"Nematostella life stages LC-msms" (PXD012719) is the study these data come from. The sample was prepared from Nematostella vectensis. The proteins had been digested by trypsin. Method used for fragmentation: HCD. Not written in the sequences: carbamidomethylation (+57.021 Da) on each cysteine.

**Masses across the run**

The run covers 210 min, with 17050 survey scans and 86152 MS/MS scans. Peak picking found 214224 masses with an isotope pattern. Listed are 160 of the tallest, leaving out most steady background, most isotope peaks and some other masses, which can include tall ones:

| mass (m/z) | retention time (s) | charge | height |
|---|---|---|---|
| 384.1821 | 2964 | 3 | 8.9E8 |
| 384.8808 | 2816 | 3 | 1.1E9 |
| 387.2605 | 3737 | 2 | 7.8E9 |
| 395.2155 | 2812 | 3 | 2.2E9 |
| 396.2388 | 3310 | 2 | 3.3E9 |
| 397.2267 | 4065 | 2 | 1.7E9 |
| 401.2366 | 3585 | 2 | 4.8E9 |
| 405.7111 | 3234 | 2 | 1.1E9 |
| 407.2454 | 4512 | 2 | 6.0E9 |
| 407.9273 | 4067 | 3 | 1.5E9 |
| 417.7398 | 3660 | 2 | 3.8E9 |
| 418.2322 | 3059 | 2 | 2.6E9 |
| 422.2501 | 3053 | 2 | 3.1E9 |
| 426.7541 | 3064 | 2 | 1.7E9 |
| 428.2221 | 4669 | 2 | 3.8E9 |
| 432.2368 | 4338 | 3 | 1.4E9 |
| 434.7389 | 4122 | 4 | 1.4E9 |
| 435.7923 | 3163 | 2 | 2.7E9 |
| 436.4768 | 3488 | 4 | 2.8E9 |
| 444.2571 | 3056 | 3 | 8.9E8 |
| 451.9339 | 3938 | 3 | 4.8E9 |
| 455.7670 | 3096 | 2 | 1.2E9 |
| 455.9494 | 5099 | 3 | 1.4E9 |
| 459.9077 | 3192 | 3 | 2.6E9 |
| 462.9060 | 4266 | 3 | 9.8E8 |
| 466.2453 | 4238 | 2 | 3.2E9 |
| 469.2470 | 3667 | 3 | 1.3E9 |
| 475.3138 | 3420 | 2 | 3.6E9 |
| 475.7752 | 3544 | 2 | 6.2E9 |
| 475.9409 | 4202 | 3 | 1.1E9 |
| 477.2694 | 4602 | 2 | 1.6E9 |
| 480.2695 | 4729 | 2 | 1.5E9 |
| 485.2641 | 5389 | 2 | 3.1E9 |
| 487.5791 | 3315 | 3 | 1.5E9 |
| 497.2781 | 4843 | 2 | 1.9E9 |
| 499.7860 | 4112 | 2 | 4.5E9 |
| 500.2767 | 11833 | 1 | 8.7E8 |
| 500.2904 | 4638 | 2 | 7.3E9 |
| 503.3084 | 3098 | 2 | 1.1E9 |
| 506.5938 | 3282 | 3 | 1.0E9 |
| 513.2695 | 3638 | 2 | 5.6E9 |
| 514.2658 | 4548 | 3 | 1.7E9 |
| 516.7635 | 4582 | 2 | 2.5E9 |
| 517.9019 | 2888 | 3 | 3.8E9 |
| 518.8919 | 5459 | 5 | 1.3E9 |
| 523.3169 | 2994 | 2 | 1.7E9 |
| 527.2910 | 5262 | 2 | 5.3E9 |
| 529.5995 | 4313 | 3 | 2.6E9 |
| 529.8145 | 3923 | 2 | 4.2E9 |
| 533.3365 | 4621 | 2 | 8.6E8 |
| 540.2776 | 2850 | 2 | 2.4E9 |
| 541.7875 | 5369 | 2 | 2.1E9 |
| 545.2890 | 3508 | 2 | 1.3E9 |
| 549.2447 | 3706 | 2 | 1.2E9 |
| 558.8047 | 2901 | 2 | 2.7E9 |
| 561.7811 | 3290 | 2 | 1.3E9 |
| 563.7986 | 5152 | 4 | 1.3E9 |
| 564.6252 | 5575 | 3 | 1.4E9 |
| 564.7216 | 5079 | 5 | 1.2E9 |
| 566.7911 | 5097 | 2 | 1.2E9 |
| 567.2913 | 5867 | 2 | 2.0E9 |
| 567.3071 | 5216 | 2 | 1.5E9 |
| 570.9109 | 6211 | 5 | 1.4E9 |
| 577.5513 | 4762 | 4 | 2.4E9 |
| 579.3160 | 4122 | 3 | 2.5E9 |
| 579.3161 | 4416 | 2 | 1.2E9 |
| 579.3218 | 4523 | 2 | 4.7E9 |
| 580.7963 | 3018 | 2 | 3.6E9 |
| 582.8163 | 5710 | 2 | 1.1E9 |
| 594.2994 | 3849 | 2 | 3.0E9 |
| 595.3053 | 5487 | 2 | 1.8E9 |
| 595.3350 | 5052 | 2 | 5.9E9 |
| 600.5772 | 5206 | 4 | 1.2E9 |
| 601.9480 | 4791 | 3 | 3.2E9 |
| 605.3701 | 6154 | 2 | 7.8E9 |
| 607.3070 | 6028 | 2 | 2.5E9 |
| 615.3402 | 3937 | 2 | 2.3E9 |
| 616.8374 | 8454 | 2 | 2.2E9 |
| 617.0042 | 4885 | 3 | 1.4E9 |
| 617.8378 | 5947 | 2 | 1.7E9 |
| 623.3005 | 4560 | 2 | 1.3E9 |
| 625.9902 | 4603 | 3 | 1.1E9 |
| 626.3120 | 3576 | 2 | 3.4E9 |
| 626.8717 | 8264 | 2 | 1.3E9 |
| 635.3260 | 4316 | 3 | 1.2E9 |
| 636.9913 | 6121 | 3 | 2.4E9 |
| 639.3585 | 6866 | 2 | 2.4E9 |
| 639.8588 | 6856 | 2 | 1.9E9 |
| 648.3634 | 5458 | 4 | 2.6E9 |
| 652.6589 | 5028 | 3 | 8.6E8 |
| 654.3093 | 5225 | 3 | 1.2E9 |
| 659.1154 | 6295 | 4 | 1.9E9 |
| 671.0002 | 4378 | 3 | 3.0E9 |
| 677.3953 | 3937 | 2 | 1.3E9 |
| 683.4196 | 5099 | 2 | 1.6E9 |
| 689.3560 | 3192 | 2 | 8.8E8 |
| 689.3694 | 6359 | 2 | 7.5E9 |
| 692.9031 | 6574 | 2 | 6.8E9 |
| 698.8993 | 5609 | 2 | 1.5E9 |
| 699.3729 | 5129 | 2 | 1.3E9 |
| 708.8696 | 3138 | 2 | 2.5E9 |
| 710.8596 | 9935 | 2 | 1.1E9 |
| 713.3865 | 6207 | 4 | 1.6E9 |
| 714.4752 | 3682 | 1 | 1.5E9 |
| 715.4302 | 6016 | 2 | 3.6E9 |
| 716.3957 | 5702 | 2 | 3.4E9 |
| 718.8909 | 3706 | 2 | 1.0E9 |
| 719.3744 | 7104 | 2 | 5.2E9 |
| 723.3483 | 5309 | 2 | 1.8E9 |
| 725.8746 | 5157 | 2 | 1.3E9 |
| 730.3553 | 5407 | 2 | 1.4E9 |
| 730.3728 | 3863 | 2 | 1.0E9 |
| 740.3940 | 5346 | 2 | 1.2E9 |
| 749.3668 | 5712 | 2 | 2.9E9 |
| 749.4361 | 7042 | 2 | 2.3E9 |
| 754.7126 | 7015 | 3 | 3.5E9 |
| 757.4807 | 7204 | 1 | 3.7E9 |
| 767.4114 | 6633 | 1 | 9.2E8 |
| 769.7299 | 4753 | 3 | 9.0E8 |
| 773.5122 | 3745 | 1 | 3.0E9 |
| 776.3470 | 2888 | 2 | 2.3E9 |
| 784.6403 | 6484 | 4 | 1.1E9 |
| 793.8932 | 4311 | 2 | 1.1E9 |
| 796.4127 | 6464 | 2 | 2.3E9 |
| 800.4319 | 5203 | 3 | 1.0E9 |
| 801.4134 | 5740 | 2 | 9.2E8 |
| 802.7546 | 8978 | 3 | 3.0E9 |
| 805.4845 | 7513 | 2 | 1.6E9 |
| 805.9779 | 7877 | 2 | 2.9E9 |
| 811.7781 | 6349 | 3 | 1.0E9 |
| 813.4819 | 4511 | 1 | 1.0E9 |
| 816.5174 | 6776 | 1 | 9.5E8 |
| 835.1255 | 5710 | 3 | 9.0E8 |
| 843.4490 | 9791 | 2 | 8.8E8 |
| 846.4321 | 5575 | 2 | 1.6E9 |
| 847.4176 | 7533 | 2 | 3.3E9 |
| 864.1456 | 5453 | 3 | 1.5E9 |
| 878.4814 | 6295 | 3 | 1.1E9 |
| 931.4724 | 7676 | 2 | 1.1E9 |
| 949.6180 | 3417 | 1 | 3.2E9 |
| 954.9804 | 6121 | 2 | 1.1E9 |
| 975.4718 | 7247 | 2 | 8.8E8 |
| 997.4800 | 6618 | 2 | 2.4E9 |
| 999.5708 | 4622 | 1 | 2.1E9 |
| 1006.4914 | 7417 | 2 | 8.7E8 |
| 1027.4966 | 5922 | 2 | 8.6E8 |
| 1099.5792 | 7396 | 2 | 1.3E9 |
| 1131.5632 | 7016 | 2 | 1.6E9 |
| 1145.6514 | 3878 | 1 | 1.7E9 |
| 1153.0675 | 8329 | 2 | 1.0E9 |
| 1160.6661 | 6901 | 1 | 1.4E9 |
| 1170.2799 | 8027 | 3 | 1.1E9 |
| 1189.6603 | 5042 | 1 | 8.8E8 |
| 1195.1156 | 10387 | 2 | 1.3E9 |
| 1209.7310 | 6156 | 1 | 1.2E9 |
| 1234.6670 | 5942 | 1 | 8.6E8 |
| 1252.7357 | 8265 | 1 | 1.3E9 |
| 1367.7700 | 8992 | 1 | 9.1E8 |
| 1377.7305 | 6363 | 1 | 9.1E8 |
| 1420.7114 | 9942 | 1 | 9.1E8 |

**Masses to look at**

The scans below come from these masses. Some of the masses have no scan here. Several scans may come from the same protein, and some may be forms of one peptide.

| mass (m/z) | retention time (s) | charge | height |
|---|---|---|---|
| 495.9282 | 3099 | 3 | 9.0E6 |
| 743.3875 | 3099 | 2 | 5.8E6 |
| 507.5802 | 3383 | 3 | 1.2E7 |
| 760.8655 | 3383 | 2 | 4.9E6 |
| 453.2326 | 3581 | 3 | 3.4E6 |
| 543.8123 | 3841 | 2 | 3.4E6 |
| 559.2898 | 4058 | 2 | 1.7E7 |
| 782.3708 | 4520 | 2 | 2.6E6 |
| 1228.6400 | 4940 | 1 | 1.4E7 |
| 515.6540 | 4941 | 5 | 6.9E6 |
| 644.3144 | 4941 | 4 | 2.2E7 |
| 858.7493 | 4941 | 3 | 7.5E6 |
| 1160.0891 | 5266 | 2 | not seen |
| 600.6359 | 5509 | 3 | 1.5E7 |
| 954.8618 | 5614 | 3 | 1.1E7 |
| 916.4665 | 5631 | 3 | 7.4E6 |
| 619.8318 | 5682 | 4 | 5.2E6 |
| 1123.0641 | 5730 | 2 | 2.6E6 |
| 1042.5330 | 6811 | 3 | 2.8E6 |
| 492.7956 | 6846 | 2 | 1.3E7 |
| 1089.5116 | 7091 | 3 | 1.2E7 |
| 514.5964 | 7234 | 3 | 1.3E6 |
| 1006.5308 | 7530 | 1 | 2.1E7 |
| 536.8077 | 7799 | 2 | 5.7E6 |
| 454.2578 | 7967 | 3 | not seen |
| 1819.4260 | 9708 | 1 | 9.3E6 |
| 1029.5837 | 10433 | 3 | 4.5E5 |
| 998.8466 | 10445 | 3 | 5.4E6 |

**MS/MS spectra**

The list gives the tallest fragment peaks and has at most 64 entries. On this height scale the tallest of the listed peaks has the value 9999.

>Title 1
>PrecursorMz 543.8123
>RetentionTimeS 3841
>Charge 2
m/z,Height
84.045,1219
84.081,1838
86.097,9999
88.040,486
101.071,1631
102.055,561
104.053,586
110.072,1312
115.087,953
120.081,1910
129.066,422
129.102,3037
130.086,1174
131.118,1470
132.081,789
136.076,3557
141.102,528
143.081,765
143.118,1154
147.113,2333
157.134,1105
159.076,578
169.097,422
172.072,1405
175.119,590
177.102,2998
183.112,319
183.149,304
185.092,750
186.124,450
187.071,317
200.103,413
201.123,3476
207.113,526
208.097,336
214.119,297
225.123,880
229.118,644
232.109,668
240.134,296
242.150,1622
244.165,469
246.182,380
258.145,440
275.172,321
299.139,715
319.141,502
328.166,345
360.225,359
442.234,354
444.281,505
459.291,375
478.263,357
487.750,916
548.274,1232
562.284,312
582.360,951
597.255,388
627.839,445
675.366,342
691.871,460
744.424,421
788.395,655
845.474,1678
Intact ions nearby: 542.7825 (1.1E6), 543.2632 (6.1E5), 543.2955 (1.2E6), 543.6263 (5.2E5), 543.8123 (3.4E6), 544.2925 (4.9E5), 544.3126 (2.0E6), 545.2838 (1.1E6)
Assignment: LQTGLDVNVK - 0.99
Matched peaks:
86.097  L/I immonium
129.102  y1-H2O
147.113  y1
84.081  K-NH3 immonium
845.474  y8
101.071  Q immonium
242.150  b2
84.045  Q-NH3 immonium
130.086  y1-NH3
225.123  b2-NH3
88.040  D immonium
744.424  y7
246.182  y2
459.291  y4
360.225  y3
478.263  y9-H2O²⁺

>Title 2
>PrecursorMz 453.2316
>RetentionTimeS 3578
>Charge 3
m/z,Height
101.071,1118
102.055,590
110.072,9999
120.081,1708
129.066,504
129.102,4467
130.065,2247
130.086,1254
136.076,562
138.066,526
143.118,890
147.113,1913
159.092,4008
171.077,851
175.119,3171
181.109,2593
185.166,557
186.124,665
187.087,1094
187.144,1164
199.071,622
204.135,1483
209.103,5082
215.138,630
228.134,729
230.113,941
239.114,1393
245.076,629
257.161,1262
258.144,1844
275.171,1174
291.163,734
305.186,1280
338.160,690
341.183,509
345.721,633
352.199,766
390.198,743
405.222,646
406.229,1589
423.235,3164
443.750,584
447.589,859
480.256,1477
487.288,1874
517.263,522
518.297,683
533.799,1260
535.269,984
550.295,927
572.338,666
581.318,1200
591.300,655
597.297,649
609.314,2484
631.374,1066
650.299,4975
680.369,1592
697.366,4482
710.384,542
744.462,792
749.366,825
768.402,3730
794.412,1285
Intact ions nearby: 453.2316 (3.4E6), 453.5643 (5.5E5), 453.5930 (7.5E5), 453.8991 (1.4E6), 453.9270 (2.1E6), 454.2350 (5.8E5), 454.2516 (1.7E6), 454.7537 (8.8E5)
Assignment: HTLAWVDETTGK - 0.99
Matched peaks:
110.072  H immonium
650.299  y6
129.102  y1-H2O
159.092  W immonium
423.235  b4
609.314  b5
147.113  y1
406.229  y4
204.135  y2
239.114  b2
130.086  y1-NH3
581.318  a5
535.269  y5
749.366  y7
352.199  b3
186.124  y2-H2O
591.300  b5-H2O
405.222  b4-H2O
102.055  E immonium
517.263  y5-H2O

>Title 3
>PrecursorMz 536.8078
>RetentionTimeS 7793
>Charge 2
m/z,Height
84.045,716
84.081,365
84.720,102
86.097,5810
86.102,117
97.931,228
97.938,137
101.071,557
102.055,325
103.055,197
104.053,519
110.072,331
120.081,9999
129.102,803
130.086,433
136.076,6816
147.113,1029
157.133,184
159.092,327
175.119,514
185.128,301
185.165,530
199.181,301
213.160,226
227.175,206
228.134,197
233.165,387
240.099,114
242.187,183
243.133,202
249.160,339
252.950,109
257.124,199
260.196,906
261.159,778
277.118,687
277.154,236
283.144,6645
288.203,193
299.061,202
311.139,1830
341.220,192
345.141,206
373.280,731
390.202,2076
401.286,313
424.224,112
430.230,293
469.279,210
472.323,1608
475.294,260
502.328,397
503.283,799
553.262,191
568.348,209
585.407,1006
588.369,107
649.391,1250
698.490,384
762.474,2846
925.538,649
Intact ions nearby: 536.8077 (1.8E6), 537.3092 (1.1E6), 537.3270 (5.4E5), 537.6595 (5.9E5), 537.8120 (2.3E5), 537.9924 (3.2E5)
Assignment: FYLFELLK - 0.99
Matched peaks:
120.081  F immonium
136.076  Y immonium
283.144  a2
86.097  L/I immonium
762.474  y6
390.202  int. LFE
311.139  b2
649.391  y5
147.113  y1
260.196  y2
129.102  y1-H2O
503.283  int. LFEL
261.159  int. LF
373.280  y3
84.045  E-H2O immonium
277.118  int. FE
925.538  y7
130.086  y1-NH3
233.165  int. LF-CO
84.081  K-NH3 immonium
249.160  int. YL-CO
102.055  E immonium
199.181  int. LL-CO
277.154  int. YL
227.175  int. LL
243.133  int. EL
553.262  int. YLFE
242.187  y2-H2O
424.224  b3

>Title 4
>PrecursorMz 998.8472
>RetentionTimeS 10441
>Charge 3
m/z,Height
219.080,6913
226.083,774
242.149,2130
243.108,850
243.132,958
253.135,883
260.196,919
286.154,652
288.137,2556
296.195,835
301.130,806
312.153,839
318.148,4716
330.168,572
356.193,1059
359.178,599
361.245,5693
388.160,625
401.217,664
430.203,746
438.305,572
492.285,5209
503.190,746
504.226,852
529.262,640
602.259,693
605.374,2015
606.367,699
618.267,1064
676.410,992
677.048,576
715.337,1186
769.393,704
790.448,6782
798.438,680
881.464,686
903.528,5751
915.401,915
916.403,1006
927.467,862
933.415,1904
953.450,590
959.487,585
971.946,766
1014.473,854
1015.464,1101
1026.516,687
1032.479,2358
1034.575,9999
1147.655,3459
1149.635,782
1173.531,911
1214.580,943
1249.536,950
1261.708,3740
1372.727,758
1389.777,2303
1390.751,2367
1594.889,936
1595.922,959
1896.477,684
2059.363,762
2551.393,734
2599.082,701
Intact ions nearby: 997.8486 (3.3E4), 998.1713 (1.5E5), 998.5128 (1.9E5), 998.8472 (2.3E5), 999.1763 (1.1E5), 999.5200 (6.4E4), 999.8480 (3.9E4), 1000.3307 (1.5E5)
Assignment: SMVWNSDLVESLELQNLMLNALMTIK picked at isotope +2 - 0.98
Matched peaks:
1034.575  y9
219.080  b2
790.448  y7
903.528  y8
361.245  y3
492.285  y4
318.148  b3
1261.708  y11
1147.655  y10
1032.479  b9
1389.777  y12
242.149  int. LQ
605.374  y5
933.415  b8
1015.464  b9-NH3
618.267  b5
356.193  int. LQN
916.403  b8-NH3
676.410  y6
243.132  int. LE
260.196  y2
915.401  b8-H2O
1014.473  b9-H2O
504.226  b4
243.108  int. QN
312.153  int. ESL-H2O
301.130  int. WN
1372.727  y12-NH3
503.190  int. WNSD
286.154  int. VW
388.160  int. WNS
359.178  int. NLM
330.168  int. ESL

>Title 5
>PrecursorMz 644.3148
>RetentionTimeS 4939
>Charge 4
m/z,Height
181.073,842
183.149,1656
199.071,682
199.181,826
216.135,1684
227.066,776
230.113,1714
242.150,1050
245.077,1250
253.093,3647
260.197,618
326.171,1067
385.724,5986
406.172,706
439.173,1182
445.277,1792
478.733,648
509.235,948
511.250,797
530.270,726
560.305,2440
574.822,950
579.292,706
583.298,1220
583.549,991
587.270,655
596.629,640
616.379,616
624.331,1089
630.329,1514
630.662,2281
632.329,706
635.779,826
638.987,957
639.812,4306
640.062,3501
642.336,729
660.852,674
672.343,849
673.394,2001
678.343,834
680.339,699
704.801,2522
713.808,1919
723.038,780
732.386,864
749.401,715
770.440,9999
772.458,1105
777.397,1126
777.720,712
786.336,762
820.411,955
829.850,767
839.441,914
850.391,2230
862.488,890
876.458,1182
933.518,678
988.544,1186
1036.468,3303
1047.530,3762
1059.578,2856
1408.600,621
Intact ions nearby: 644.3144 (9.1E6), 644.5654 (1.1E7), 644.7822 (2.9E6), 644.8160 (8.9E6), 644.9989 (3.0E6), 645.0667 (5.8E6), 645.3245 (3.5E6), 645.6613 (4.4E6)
Assignment: EDYKDRIDEFDYSKPLDGQIK - 0.99
Matched peaks:
770.440  y7
385.724  y7²⁺
639.812  p-H2O⁴⁺
640.062  p-NH3⁴⁺
704.801  b11-H2O²⁺
560.305  y5
673.394  y6
713.808  b11²⁺
445.277  y4
216.135  int. SK
245.077  b2
583.298  y19⁴⁺
777.397  y19³⁺
624.331  int. PLDGQI
326.171  int. PLD
242.150  int. QI
583.549  y19⁴⁺+i
574.822  y10²⁺
509.235  b8-H2O²⁺
511.250  int. PLDGQ
723.038  y18³⁺
227.066  b2-H2O
829.850  b13-H2O²⁺
786.336  b12-H2O²⁺
632.329  y11²⁺
680.339  y17³⁺
1408.600  b11-H2O
260.197  y2

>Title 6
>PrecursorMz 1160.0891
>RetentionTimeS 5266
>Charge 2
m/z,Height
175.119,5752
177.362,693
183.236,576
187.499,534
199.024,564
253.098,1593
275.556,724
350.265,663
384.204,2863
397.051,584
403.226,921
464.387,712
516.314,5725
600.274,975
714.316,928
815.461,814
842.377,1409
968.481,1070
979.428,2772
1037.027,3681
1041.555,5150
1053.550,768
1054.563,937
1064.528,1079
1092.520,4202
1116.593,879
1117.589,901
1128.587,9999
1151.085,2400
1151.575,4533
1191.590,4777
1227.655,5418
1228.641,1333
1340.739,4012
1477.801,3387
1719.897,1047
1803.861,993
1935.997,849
Assignment: FVHSENQHLVSPEALDLLDR - 0.99
Matched peaks:
1128.587  y10
175.119  y1
516.314  y4
1227.655  y11
1041.555  y9
1191.590  b10
1151.575  p-NH3²⁺
1092.520  b9
1340.739  y12
1037.027  y18²⁺
1477.801  y13
384.204  b3
979.428  b8
1151.085  p-H2O²⁺
842.377  b7
1064.528  b19-NH3²⁺
968.481  y17²⁺
1719.897  y15
1803.861  b16
600.274  b5
714.316  b6
403.226  y3
815.461  y7

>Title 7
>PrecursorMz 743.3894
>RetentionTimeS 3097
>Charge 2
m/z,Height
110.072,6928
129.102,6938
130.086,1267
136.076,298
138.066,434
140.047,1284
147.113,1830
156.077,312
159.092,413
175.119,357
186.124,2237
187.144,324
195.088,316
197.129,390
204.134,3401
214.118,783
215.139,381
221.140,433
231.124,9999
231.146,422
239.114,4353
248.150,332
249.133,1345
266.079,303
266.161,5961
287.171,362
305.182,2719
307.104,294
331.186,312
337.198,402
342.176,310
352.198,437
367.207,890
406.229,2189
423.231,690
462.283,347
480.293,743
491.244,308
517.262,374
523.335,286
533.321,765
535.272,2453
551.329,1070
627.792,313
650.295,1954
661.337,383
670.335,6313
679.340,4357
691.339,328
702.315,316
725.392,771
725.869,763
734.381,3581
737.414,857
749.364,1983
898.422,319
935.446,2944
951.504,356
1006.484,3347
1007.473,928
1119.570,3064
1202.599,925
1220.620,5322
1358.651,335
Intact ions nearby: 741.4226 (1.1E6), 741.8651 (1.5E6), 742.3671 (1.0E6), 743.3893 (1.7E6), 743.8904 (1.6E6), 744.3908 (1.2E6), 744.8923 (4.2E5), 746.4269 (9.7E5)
Relative to scan 2, this peptide measures about 128.09 Da heavier. Recurring here: scan 2's y1, y2, y4, y5, y6 and y7. Moved by the same mass: that scan's b2 to 367.207 (b3 here), b3 to 480.293 (b4 here), b4 to 551.329 (b5 here), b5 to 737.414 (b6 here).
Assignment: KHTLAWVDETTGK - 0.99
Matched peaks:
129.102  y1-H2O
110.072  H immonium
670.335  b12²⁺
266.161  b2
1220.620  y11
679.340  y12²⁺
239.114  int. HT
734.381  p-H2O²⁺
204.134  y2
1006.484  y9
1119.570  y10
935.446  y8
305.182  y3
535.272  y5
186.124  y2-H2O
406.229  y4
749.364  y7
650.295  y6
147.113  y1
249.133  b2-NH3
130.086  y1-NH3
551.329  b5
1202.599  y11-H2O
367.207  b3
737.414  b6
533.321  b5-H2O
480.293  b4
423.231  int. HTLA
352.198  int. HTL
159.092  W immonium
197.129  int. TL-H2O
215.139  int. TL
517.262  y5-H2O
287.171  y3-H2O
951.504  b8
462.283  b4-H2O
248.150  b2-H2O
187.144  int. TL-CO
523.335  a5

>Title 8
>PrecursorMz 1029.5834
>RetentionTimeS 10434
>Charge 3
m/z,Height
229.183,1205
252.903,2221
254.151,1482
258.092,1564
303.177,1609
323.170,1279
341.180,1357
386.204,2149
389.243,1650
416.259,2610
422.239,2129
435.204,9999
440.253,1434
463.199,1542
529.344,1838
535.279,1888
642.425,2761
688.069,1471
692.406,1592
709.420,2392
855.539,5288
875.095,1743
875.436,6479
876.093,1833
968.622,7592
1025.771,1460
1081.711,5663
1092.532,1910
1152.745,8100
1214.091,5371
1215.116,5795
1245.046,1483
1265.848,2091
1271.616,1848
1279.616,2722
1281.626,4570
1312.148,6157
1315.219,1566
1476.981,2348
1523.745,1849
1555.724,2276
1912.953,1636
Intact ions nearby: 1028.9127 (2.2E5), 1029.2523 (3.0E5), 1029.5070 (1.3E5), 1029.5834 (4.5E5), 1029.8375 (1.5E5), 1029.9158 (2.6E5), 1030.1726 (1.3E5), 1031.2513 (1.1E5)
Assignment: GLNTPIITQNENGPCPLLAIINVLLLQR picked at isotope +2 - 0.75 or GLNTPIITQNEN[Deamidated]GPCPLLAIINVLLLQR picked at isotope +1 - 0.10
The extra dalton could be deamidation or an isotope peak.
Matched peaks, assuming the first:
1152.745  y10
968.622  y8
1081.711  y9
855.539  y7
642.425  y5
416.259  y3
709.420  b7
386.204  b4
1265.848  y11
529.344  y4
303.177  y2
692.406  b7-NH3

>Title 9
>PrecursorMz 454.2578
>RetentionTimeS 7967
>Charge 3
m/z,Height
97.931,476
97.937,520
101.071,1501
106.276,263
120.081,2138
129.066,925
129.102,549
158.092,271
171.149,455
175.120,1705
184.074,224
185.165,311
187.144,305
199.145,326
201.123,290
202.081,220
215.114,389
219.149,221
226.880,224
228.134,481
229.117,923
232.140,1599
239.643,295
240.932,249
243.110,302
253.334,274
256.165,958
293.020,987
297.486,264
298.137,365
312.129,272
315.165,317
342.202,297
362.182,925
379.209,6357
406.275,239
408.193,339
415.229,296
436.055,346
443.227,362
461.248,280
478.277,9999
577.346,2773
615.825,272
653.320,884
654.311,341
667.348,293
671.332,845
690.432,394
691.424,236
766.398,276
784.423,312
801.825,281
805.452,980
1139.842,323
Assignment: GANSLLDLVVFGR - 0.99
Matched peaks:
478.277  y4
379.209  y3
577.346  y5
120.081  F immonium
175.120  y1
232.140  y2
101.071  a2
805.452  y7
362.182  y3-NH3
129.066  b2
229.117  int. LD
653.320  b7-H2O
671.332  b7
171.149  int. VV-CO
690.432  y6
215.114  a3
443.227  b5
654.311  b7-NH3
199.145  int. VV
315.165  int. NSL
784.423  b8
243.110  b3
342.202  int. LLD
415.229  a5
239.643  y4²⁺
201.123  int. SL
461.248  y4-NH3
766.398  b8-H2O
312.129  b4-H2O
158.092  y1-NH3
184.074  int. NS-H2O
202.081  int. NS

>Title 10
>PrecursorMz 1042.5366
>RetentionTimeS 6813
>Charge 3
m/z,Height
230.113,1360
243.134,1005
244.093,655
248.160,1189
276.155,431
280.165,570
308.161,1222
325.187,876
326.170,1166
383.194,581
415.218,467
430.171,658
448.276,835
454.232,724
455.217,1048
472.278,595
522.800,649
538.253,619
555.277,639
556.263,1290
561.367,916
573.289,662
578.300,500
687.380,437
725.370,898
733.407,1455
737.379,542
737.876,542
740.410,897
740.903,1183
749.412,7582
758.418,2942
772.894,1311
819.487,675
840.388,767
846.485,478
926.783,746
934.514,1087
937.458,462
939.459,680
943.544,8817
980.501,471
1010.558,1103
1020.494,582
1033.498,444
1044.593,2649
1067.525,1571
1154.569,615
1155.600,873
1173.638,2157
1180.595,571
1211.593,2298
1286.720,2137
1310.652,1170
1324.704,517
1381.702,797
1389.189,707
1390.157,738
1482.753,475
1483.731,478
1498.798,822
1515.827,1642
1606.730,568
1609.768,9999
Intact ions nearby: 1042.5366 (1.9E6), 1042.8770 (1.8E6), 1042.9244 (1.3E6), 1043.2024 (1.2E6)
Assignment: LLHGWLVDPQNAEAVTAVGSSSYNQLVEK - 0.90
Matched peaks:
1211.593  y11
1067.525  y9
772.894  b14²⁺
1310.652  y12
934.514  b8
1381.702  y13
819.487  b7
1154.569  y10
737.379  b13²⁺
737.876  b13²⁺+i
1482.753  y14
980.501  y8
276.155  y2

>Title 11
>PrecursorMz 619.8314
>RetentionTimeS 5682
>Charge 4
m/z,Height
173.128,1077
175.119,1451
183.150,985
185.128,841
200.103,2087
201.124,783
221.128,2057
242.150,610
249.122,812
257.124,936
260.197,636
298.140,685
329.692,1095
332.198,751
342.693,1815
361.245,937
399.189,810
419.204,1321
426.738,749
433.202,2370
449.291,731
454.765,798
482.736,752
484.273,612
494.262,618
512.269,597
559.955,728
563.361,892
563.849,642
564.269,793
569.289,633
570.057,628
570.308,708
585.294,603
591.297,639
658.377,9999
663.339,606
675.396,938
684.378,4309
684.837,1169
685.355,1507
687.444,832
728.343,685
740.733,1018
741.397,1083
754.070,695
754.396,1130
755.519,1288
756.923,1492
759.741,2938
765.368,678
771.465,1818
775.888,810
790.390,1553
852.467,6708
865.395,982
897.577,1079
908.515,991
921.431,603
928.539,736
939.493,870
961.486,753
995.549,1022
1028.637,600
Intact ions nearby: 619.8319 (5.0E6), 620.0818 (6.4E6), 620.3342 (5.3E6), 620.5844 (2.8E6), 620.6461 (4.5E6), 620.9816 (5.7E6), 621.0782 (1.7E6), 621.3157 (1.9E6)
Assignment: [Carbamyl]-GVGPMKDHVYLQLSHLPAETLK - 0.80
Matched peaks:
658.377  y6
759.741  y20³⁺
433.202  b8²⁺
200.103  b2
771.465  y7
756.923  y13²⁺
684.837  b12²⁺
329.692  y6²⁺
173.128  int. LS-CO
995.549  y9
740.733  y19³⁺
908.515  y8
865.395  b8
675.396  y12²⁺
361.245  y3
257.124  b3
399.189  int. PAET
775.888  b14-H2O²⁺
454.765  y8²⁺
564.269  b10²⁺
201.124  int. LS
482.736  b9²⁺
570.308  y20⁴⁺+i
298.140  int. PAE
728.343  b7
260.197  y2
569.289  b15³⁺
570.057  y20⁴⁺
242.150  int. LQ
512.269  int. PAETL

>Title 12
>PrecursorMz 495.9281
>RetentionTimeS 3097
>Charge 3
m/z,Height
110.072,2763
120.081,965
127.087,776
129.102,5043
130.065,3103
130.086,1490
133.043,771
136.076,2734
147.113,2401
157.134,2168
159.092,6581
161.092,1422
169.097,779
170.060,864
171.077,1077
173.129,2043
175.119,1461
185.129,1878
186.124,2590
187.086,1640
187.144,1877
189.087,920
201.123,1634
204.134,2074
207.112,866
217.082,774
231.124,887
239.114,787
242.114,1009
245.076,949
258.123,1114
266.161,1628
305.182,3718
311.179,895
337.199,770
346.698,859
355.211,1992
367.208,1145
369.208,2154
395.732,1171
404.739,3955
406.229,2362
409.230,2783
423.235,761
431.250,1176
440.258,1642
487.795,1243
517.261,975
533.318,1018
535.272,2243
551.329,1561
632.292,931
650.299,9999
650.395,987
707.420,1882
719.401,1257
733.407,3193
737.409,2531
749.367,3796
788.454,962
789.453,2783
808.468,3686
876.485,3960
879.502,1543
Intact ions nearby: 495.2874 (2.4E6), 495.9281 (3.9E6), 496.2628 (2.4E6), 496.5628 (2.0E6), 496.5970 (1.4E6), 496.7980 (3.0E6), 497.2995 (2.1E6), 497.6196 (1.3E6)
Same neutral mass as scan 7, at another charge and at about the same time. Shared peaks include scan 7's b6, y1, y2, y3, y4, y5, y6 and y7.
Assignment: KHTLAWVDETTGK - 0.99
Matched peaks:
650.299  y6
159.092  W immonium
129.102  y1-H2O
749.367  y7
305.182  y3
110.072  H immonium
186.124  y2-H2O
737.409  b6
147.113  y1
406.229  y4
535.272  y5
369.208  b6²⁺
204.134  y2
266.161  b2
551.329  b5
130.086  y1-NH3
719.401  b6-H2O
367.208  b3
533.318  b5-H2O
517.261  y5-H2O
632.292  y6-H2O
423.235  int. HTLA

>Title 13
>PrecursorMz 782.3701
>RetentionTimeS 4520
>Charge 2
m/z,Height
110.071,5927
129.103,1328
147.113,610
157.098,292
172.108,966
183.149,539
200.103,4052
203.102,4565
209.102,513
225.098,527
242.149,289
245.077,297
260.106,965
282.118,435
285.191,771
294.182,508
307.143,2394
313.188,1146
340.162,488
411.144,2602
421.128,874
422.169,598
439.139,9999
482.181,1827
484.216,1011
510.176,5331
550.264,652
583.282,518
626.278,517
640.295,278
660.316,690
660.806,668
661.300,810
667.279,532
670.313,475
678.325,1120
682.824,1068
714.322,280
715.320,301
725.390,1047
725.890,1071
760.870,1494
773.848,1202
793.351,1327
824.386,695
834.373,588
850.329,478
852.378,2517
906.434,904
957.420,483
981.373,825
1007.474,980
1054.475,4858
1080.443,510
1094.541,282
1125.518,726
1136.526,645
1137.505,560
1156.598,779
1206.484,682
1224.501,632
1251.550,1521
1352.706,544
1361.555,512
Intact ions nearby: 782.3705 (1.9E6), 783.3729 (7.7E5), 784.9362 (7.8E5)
Assignment: [Carbamyl]-GVIDETLDQKDCK - 0.75
Matched peaks:
200.103  b2
307.143  y2
1251.550  y10
129.103  y1-H2O
793.351  y6
773.848  p-NH3²⁺
313.188  b3
678.325  y5
682.824  y11²⁺
1007.474  y8
172.108  a2
906.434  y7
661.300  y5-NH3
285.191  a3
660.316  y5-H2O
550.264  y4
1136.526  y9
147.113  y1
422.169  y3
626.278  y10²⁺
640.295  b6-H2O

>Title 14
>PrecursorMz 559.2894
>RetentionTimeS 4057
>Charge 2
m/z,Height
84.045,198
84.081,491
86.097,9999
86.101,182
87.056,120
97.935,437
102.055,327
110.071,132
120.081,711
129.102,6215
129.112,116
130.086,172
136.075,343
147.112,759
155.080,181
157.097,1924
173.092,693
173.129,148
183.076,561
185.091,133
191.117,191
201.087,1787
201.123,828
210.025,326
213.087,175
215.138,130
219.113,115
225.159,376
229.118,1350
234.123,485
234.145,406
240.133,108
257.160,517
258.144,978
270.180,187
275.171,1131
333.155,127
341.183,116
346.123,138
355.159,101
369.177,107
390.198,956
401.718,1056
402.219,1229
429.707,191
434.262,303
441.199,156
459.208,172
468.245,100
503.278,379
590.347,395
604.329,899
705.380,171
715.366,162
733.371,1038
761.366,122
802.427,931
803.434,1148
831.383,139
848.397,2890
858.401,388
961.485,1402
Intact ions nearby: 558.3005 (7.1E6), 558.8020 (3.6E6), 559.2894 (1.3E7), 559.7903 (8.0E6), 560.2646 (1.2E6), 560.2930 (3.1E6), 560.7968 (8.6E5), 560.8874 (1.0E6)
Assignment: GVIDETLDQK - 0.99
Matched peaks:
86.097  L/I immonium
129.102  a2
848.397  y7
157.097  b2
961.485  y8
229.118  int. ID
275.171  y2
733.371  y6
258.144  y2-NH3
390.198  y3
604.329  y5
201.123  int. ID-CO
147.112  y1
257.160  y2-H2O
84.081  K-NH3 immonium
503.278  y4
102.055  E immonium
84.045  E-H2O immonium
270.180  b3
459.208  int. IDET
130.086  y1-NH3
715.366  y6-H2O
346.123  int. DET
215.138  int. TL

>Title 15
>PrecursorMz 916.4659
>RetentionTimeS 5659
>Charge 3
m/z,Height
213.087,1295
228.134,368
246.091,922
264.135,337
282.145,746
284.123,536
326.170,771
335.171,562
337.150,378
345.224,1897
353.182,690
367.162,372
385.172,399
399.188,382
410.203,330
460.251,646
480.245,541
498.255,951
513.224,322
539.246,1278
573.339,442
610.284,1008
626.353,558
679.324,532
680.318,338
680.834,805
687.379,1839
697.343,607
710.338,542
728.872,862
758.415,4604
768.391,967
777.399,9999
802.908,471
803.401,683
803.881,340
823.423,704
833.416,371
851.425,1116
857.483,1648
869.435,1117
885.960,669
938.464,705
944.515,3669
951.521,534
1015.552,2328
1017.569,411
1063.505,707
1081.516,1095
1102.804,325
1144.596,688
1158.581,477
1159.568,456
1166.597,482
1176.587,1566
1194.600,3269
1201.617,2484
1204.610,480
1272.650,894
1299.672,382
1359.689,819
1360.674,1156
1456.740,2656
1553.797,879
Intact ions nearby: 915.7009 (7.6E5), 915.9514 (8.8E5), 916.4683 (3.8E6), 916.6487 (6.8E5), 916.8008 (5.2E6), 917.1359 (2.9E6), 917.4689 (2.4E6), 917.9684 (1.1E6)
Assignment: ENKPGETLPDLPPSAGEASVANLDAVR - 0.99
Matched peaks:
777.399  y16²⁺
758.415  y7
944.515  y9
1194.600  b11
1456.740  y15
1201.617  y12
1015.552  y10
345.224  y3
687.379  y6
857.483  y8
1176.587  b11-H2O
213.087  int. PD
539.246  int. PPSAGE
869.435  b8
851.425  b8-H2O
1081.516  b10
768.391  y16-H2O²⁺
498.255  int. PGETL
1272.650  y13
1553.797  y16
728.872  y15²⁺
1359.689  y14
326.170  int. LPD
282.145  int. PPS
1063.505  b10-H2O
353.182  int. PPSA
1144.596  y11
460.251  y4
284.123  int. PGE
1166.597  a11
573.339  y5
385.172  int. PGET
228.134  int. NL
264.135  int. PPS-H2O
410.203  int. PPSAG

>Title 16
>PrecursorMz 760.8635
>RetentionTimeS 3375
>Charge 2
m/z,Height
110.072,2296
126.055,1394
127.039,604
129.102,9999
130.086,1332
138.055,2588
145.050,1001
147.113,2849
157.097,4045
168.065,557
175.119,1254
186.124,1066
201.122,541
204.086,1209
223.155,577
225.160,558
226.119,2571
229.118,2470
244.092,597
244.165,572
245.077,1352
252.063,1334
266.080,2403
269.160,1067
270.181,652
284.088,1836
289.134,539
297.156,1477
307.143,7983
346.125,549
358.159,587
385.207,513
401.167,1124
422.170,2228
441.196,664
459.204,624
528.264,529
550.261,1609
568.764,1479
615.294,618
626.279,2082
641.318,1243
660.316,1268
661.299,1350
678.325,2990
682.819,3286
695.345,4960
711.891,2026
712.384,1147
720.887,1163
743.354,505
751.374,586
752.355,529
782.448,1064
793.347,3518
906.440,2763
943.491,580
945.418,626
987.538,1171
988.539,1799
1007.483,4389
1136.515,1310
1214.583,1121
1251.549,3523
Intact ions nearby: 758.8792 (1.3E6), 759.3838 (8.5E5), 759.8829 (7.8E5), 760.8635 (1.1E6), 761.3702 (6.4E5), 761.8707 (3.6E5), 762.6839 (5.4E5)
Relative to scan 14, the neutral mass is about 403.15 Da heavier. Shared peaks include scan 14's b2, b3 and y1. Shifted by that mass: scan 14's y2 to 678.325 (y5 here), y3 to 793.347 (y6 here), y4 to 906.440 (y7 here), y5 to 1007.483 (y8 here), y6 to 1136.515 (y9 here).
Assignment: GVIDETLDQKDCK - 0.99
Matched peaks:
129.102  a2
307.143  y2
1007.483  y8
157.097  b2
1251.549  y10
793.347  y6
682.819  y11²⁺
678.325  y5
147.113  y1
906.440  y7
229.118  int. ID
422.170  y3
626.279  y10²⁺
550.261  y4
568.764  y9²⁺
245.077  int. DE
661.299  y5-NH3
130.086  y1-NH3
1136.515  y9
660.316  y5-H2O
1214.583  b11
270.181  b3
615.294  b6
244.092  int. DQ
358.159  int. IDE
346.125  int. DET
201.122  int. ID-CO
289.134  y2-H2O
752.355  p-NH3²⁺
385.207  b4

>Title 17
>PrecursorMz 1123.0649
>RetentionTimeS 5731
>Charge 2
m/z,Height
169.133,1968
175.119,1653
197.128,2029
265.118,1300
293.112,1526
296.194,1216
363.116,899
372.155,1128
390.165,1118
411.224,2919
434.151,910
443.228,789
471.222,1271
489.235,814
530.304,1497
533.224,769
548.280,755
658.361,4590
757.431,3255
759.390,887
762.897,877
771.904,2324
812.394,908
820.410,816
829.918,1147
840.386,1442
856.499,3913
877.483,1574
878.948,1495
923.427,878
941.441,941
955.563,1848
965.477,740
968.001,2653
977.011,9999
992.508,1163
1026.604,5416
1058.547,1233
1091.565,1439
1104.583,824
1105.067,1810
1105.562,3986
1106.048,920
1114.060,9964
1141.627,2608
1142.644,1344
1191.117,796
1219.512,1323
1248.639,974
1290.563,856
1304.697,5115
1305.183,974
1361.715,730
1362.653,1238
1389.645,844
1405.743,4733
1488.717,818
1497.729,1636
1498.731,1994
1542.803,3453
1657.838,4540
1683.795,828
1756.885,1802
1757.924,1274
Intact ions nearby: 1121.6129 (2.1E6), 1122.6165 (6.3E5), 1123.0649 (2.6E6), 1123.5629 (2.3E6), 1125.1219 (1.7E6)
Assignment: EYPVVDHTYDAVVVGAGGAGLR - 0.99
Matched peaks:
977.011  y20²⁺
1114.060  p-H2O²⁺
1026.604  y12
1304.697  y14
1405.743  y15
658.361  y8
1657.838  y17
856.499  y10
1542.803  y16
757.431  y9
411.224  int. PVVD
968.001  y20-H2O²⁺
1141.627  y13
771.904  y16²⁺
197.128  int. PV
169.133  int. PV-CO
955.563  y11
1756.885  y18
175.119  y1
293.112  b2
530.304  y6
878.948  y18²⁺
840.386  b7
1219.512  b10
265.118  a2
471.222  b4-H2O
1058.547  y21²⁺
296.194  int. PVV
372.155  b3-H2O
390.165  b3
941.441  b8
812.394  a7
923.427  b8-H2O
762.897  y16-H2O²⁺
1290.563  b11
1389.645  b12
820.410  y17-H2O²⁺
489.235  b4
548.280  int. PVVDH

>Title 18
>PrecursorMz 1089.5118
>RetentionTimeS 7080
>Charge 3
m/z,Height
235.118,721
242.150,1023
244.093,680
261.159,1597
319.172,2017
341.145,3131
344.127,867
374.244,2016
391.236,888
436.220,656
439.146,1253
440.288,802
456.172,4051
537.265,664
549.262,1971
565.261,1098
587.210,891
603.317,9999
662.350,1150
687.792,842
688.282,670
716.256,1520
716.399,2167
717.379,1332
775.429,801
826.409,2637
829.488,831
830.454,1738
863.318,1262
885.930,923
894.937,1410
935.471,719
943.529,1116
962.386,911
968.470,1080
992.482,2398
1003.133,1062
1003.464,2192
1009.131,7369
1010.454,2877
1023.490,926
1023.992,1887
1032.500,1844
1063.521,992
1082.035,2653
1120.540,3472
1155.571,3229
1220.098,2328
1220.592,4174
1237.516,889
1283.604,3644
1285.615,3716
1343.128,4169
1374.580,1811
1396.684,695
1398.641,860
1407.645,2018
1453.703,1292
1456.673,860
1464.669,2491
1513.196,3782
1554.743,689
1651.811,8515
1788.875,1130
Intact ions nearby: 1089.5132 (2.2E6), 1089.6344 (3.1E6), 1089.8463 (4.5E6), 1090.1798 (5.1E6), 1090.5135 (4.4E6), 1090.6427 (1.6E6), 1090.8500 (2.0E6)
Assignment: AGLPNEDMEFVQFHPTGIYGAGCLITEGSR - 0.99
Matched peaks:
1651.811  y16
1009.131  y27³⁺
1220.592  y22²⁺+i
1343.128  y24²⁺
456.172  int. PNED
1513.196  y27²⁺
1285.615  y23²⁺
1283.604  y12
1120.540  y11
1155.571  y21²⁺
341.145  int. PNE
1082.035  y20²⁺
826.409  y16²⁺
1464.669  y26²⁺
992.482  y9
1220.098  y22²⁺
1407.645  y25²⁺
319.172  y3
549.262  y5
1023.992  y19-NH3²⁺
1032.500  y19²⁺
716.256  int. PNEDME
894.937  y17²⁺
1453.703  y14
662.350  y6
1788.875  y17
565.261  b6-NH3
968.470  y18²⁺
242.150  b3
1063.521  y10
1023.490  y19-H2O²⁺
885.930  y17-H2O²⁺
587.210  int. PNEDM
1398.641  y25-H2O²⁺
775.429  y7
235.118  int. HP
1396.684  y13
1554.743  y15
244.093  int. NE
436.220  b5-NH3

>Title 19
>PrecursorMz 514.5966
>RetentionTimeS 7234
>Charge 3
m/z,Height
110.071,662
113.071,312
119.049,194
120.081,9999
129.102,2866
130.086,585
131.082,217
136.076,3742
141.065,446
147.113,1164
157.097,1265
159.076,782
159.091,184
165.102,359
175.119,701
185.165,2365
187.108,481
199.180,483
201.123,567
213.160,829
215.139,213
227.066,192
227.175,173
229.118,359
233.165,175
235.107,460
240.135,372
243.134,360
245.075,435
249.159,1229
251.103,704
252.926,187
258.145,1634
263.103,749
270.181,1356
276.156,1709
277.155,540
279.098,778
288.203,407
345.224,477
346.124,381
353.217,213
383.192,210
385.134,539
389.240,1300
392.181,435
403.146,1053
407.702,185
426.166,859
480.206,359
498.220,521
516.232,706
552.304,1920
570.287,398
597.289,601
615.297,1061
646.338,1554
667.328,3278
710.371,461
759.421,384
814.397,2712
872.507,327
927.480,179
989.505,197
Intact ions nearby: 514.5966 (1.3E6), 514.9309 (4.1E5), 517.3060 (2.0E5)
Assignment: VLGTEDLFDYIEK - 0.99
Matched peaks:
120.081  F immonium
136.076  Y immonium
667.328  y5
129.102  y1-H2O
814.397  y6
185.165  a2
552.304  y4
276.156  y2
258.145  y2-H2O
270.181  b3
389.240  y3
249.159  int. YI-CO
147.113  y1
615.297  b6
403.146  int. GTED
426.166  int. FDY
213.160  b2
159.076  int. GT
279.098  int. DY
263.103  int. FD
251.103  int. DY-CO
597.289  b6-H2O
130.086  y1-NH3
201.123  int. DL-CO
277.155  int. YI
710.371  b7-H2O
235.107  int. FD-CO
141.065  int. GT-H2O
392.181  int. DYI
245.075  int. ED
346.124  int. TED
243.134  int. IE
229.118  int. DL
131.082  int. GT-CO
215.139  int. IE-CO
353.217  b4-H2O
227.066  int. ED-H2O
407.702  y6²⁺
927.480  y7

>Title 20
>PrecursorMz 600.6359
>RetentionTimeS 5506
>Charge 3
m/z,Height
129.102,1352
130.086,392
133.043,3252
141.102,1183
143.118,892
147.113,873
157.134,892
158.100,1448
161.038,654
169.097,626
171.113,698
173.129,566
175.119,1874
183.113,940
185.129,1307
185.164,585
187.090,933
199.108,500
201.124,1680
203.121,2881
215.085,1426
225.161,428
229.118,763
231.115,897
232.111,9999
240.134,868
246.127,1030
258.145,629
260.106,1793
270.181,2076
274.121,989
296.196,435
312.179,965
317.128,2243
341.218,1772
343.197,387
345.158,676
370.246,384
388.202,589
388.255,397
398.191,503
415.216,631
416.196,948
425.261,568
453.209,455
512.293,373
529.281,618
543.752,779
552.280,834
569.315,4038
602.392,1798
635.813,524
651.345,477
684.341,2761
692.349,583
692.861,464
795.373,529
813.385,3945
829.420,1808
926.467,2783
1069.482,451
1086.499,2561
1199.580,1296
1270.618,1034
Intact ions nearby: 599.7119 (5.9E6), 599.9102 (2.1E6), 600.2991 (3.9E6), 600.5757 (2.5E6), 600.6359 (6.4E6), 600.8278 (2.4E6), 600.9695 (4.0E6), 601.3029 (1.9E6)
Assignment: CVGVIALCLEDGSLHR picked at isotope +1 - 0.99
Matched peaks:
232.111  a2
569.315  y5
813.385  y7
133.043  a1
926.467  y8
684.341  y6
1086.499  y9
317.128  b3
270.181  int. GVI
175.119  y1
260.106  b2
341.218  int. GVIA
201.124  int. SL
185.129  int. IA
1199.580  y10
1270.618  y11
246.127  int. LC-CO
274.121  int. LC
312.179  y2
416.196  b4
183.113  int. SL-H2O
157.134  int. IA-CO
240.134  int. GSL-H2O
543.752  y9²⁺
345.158  int. ALC
258.145  int. GSL
529.281  b5
388.202  a4
692.349  y12²⁺
425.261  y3
173.129  int. SL-CO
795.373  y7-H2O
635.813  y11²⁺
512.293  y4

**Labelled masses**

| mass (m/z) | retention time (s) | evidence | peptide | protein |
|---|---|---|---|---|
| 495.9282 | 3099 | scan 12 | KHTLAWVDETTGK | succinate dehydrogenase (A7SCJ3) |
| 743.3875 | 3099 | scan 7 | KHTLAWVDETTGK | succinate dehydrogenase (A7SCJ3) |
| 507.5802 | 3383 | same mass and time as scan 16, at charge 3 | GVIDETLDQKDCK | succinate dehydrogenase (A7SCJ3) |
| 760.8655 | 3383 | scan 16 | GVIDETLDQKDCK | succinate dehydrogenase (A7SCJ3) |
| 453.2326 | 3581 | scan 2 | HTLAWVDETTGK | succinate dehydrogenase (A7SCJ3) |
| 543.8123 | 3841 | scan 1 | LQTGLDVNVK | Ubiquitin carboxyl-terminal hydrolase (A7SSZ3) |
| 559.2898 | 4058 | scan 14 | GVIDETLDQK | succinate dehydrogenase (A7SCJ3) |
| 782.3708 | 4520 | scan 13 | [Carbamyl]-GVIDETLDQKDCK (uncertain) | succinate dehydrogenase (A7SCJ3), if the peptide is right |
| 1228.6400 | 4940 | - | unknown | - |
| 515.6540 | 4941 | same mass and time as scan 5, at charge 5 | EDYKDRIDEFDYSKPLDGQIK | succinate dehydrogenase (A7SCJ3) |
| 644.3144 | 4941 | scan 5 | EDYKDRIDEFDYSKPLDGQIK | succinate dehydrogenase (A7SCJ3) |
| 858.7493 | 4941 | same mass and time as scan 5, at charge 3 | EDYKDRIDEFDYSKPLDGQIK | succinate dehydrogenase (A7SCJ3) |
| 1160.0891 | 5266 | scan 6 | FVHSENQHLVSPEALDLLDR | non-specific serine/threonine protein kinase (A7S3V6) |
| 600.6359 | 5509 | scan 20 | CVGVIALCLEDGSLHR picked at isotope +1 | succinate dehydrogenase (A7SCJ3) |
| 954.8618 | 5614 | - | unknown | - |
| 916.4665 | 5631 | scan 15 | ENKPGETLPDLPPSAGEASVANLDAVR | succinate dehydrogenase (A7SCJ3) |
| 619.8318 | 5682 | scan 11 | [Carbamyl]-GVGPMKDHVYLQLSHLPAETLK (uncertain) | succinate dehydrogenase (A7SCJ3), if the peptide is right |
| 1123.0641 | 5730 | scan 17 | EYPVVDHTYDAVVVGAGGAGLR | succinate dehydrogenase (A7SCJ3) |
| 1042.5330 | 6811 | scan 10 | LLHGWLVDPQNAEAVTAVGSSSYNQLVEK | Ubiquitin carboxyl-terminal hydrolase (A7SSZ3) |
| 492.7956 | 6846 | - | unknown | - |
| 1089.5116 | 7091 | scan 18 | AGLPNEDMEFVQFHPTGIYGAGCLITEGSR | succinate dehydrogenase (A7SCJ3) |
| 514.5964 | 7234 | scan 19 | VLGTEDLFDYIEK | non-specific serine/threonine protein kinase (A7S3V6) |
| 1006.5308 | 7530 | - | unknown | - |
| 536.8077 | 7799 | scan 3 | FYLFELLK | non-specific serine/threonine protein kinase (A7S3V6) |
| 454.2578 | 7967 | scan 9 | GANSLLDLVVFGR | succinate dehydrogenase (A7SCJ3) |
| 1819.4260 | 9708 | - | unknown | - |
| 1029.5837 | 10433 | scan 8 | GLNTPIITQNENGPCPLLAIINVLLLQR picked at isotope +2 (uncertain) | Ubiquitin carboxyl-terminal hydrolase (A7SSZ3) |
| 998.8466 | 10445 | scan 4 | SMVWNSDLVESLELQNLMLNALMTIK picked at isotope +2 | succinate dehydrogenase (A7SCJ3) |

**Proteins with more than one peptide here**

- Scans 1, 8 and 10: 3 peptides of Ubiquitin carboxyl-terminal hydrolase (NEMVEDRAFT_v1g130466, A7SSZ3). These scans cover residues 13-40, 94-103 and 126-154 of its 309 residues.
- Scans 2, 4, 5, 7, 9, 12, 14, 15, 16, 17, 18 and 20: 11 peptides of succinate dehydrogenase (NEMVEDRAFT_v1g113343, A7SCJ3). These scans cover residues 28-49, 205-220, 257-286, 434-446, 455-481, 536-561, 576-596, 605-617 and 624-636 of its 645 residues. Scans 11 and 13 may belong here too.
- Scans 3, 6 and 19: 3 peptides of non-specific serine/threonine protein kinase (NEMVEDRAFT_v1g166091, A7S3V6). These scans cover residues 136-143, 249-261 and 285-304 of its 371 residues.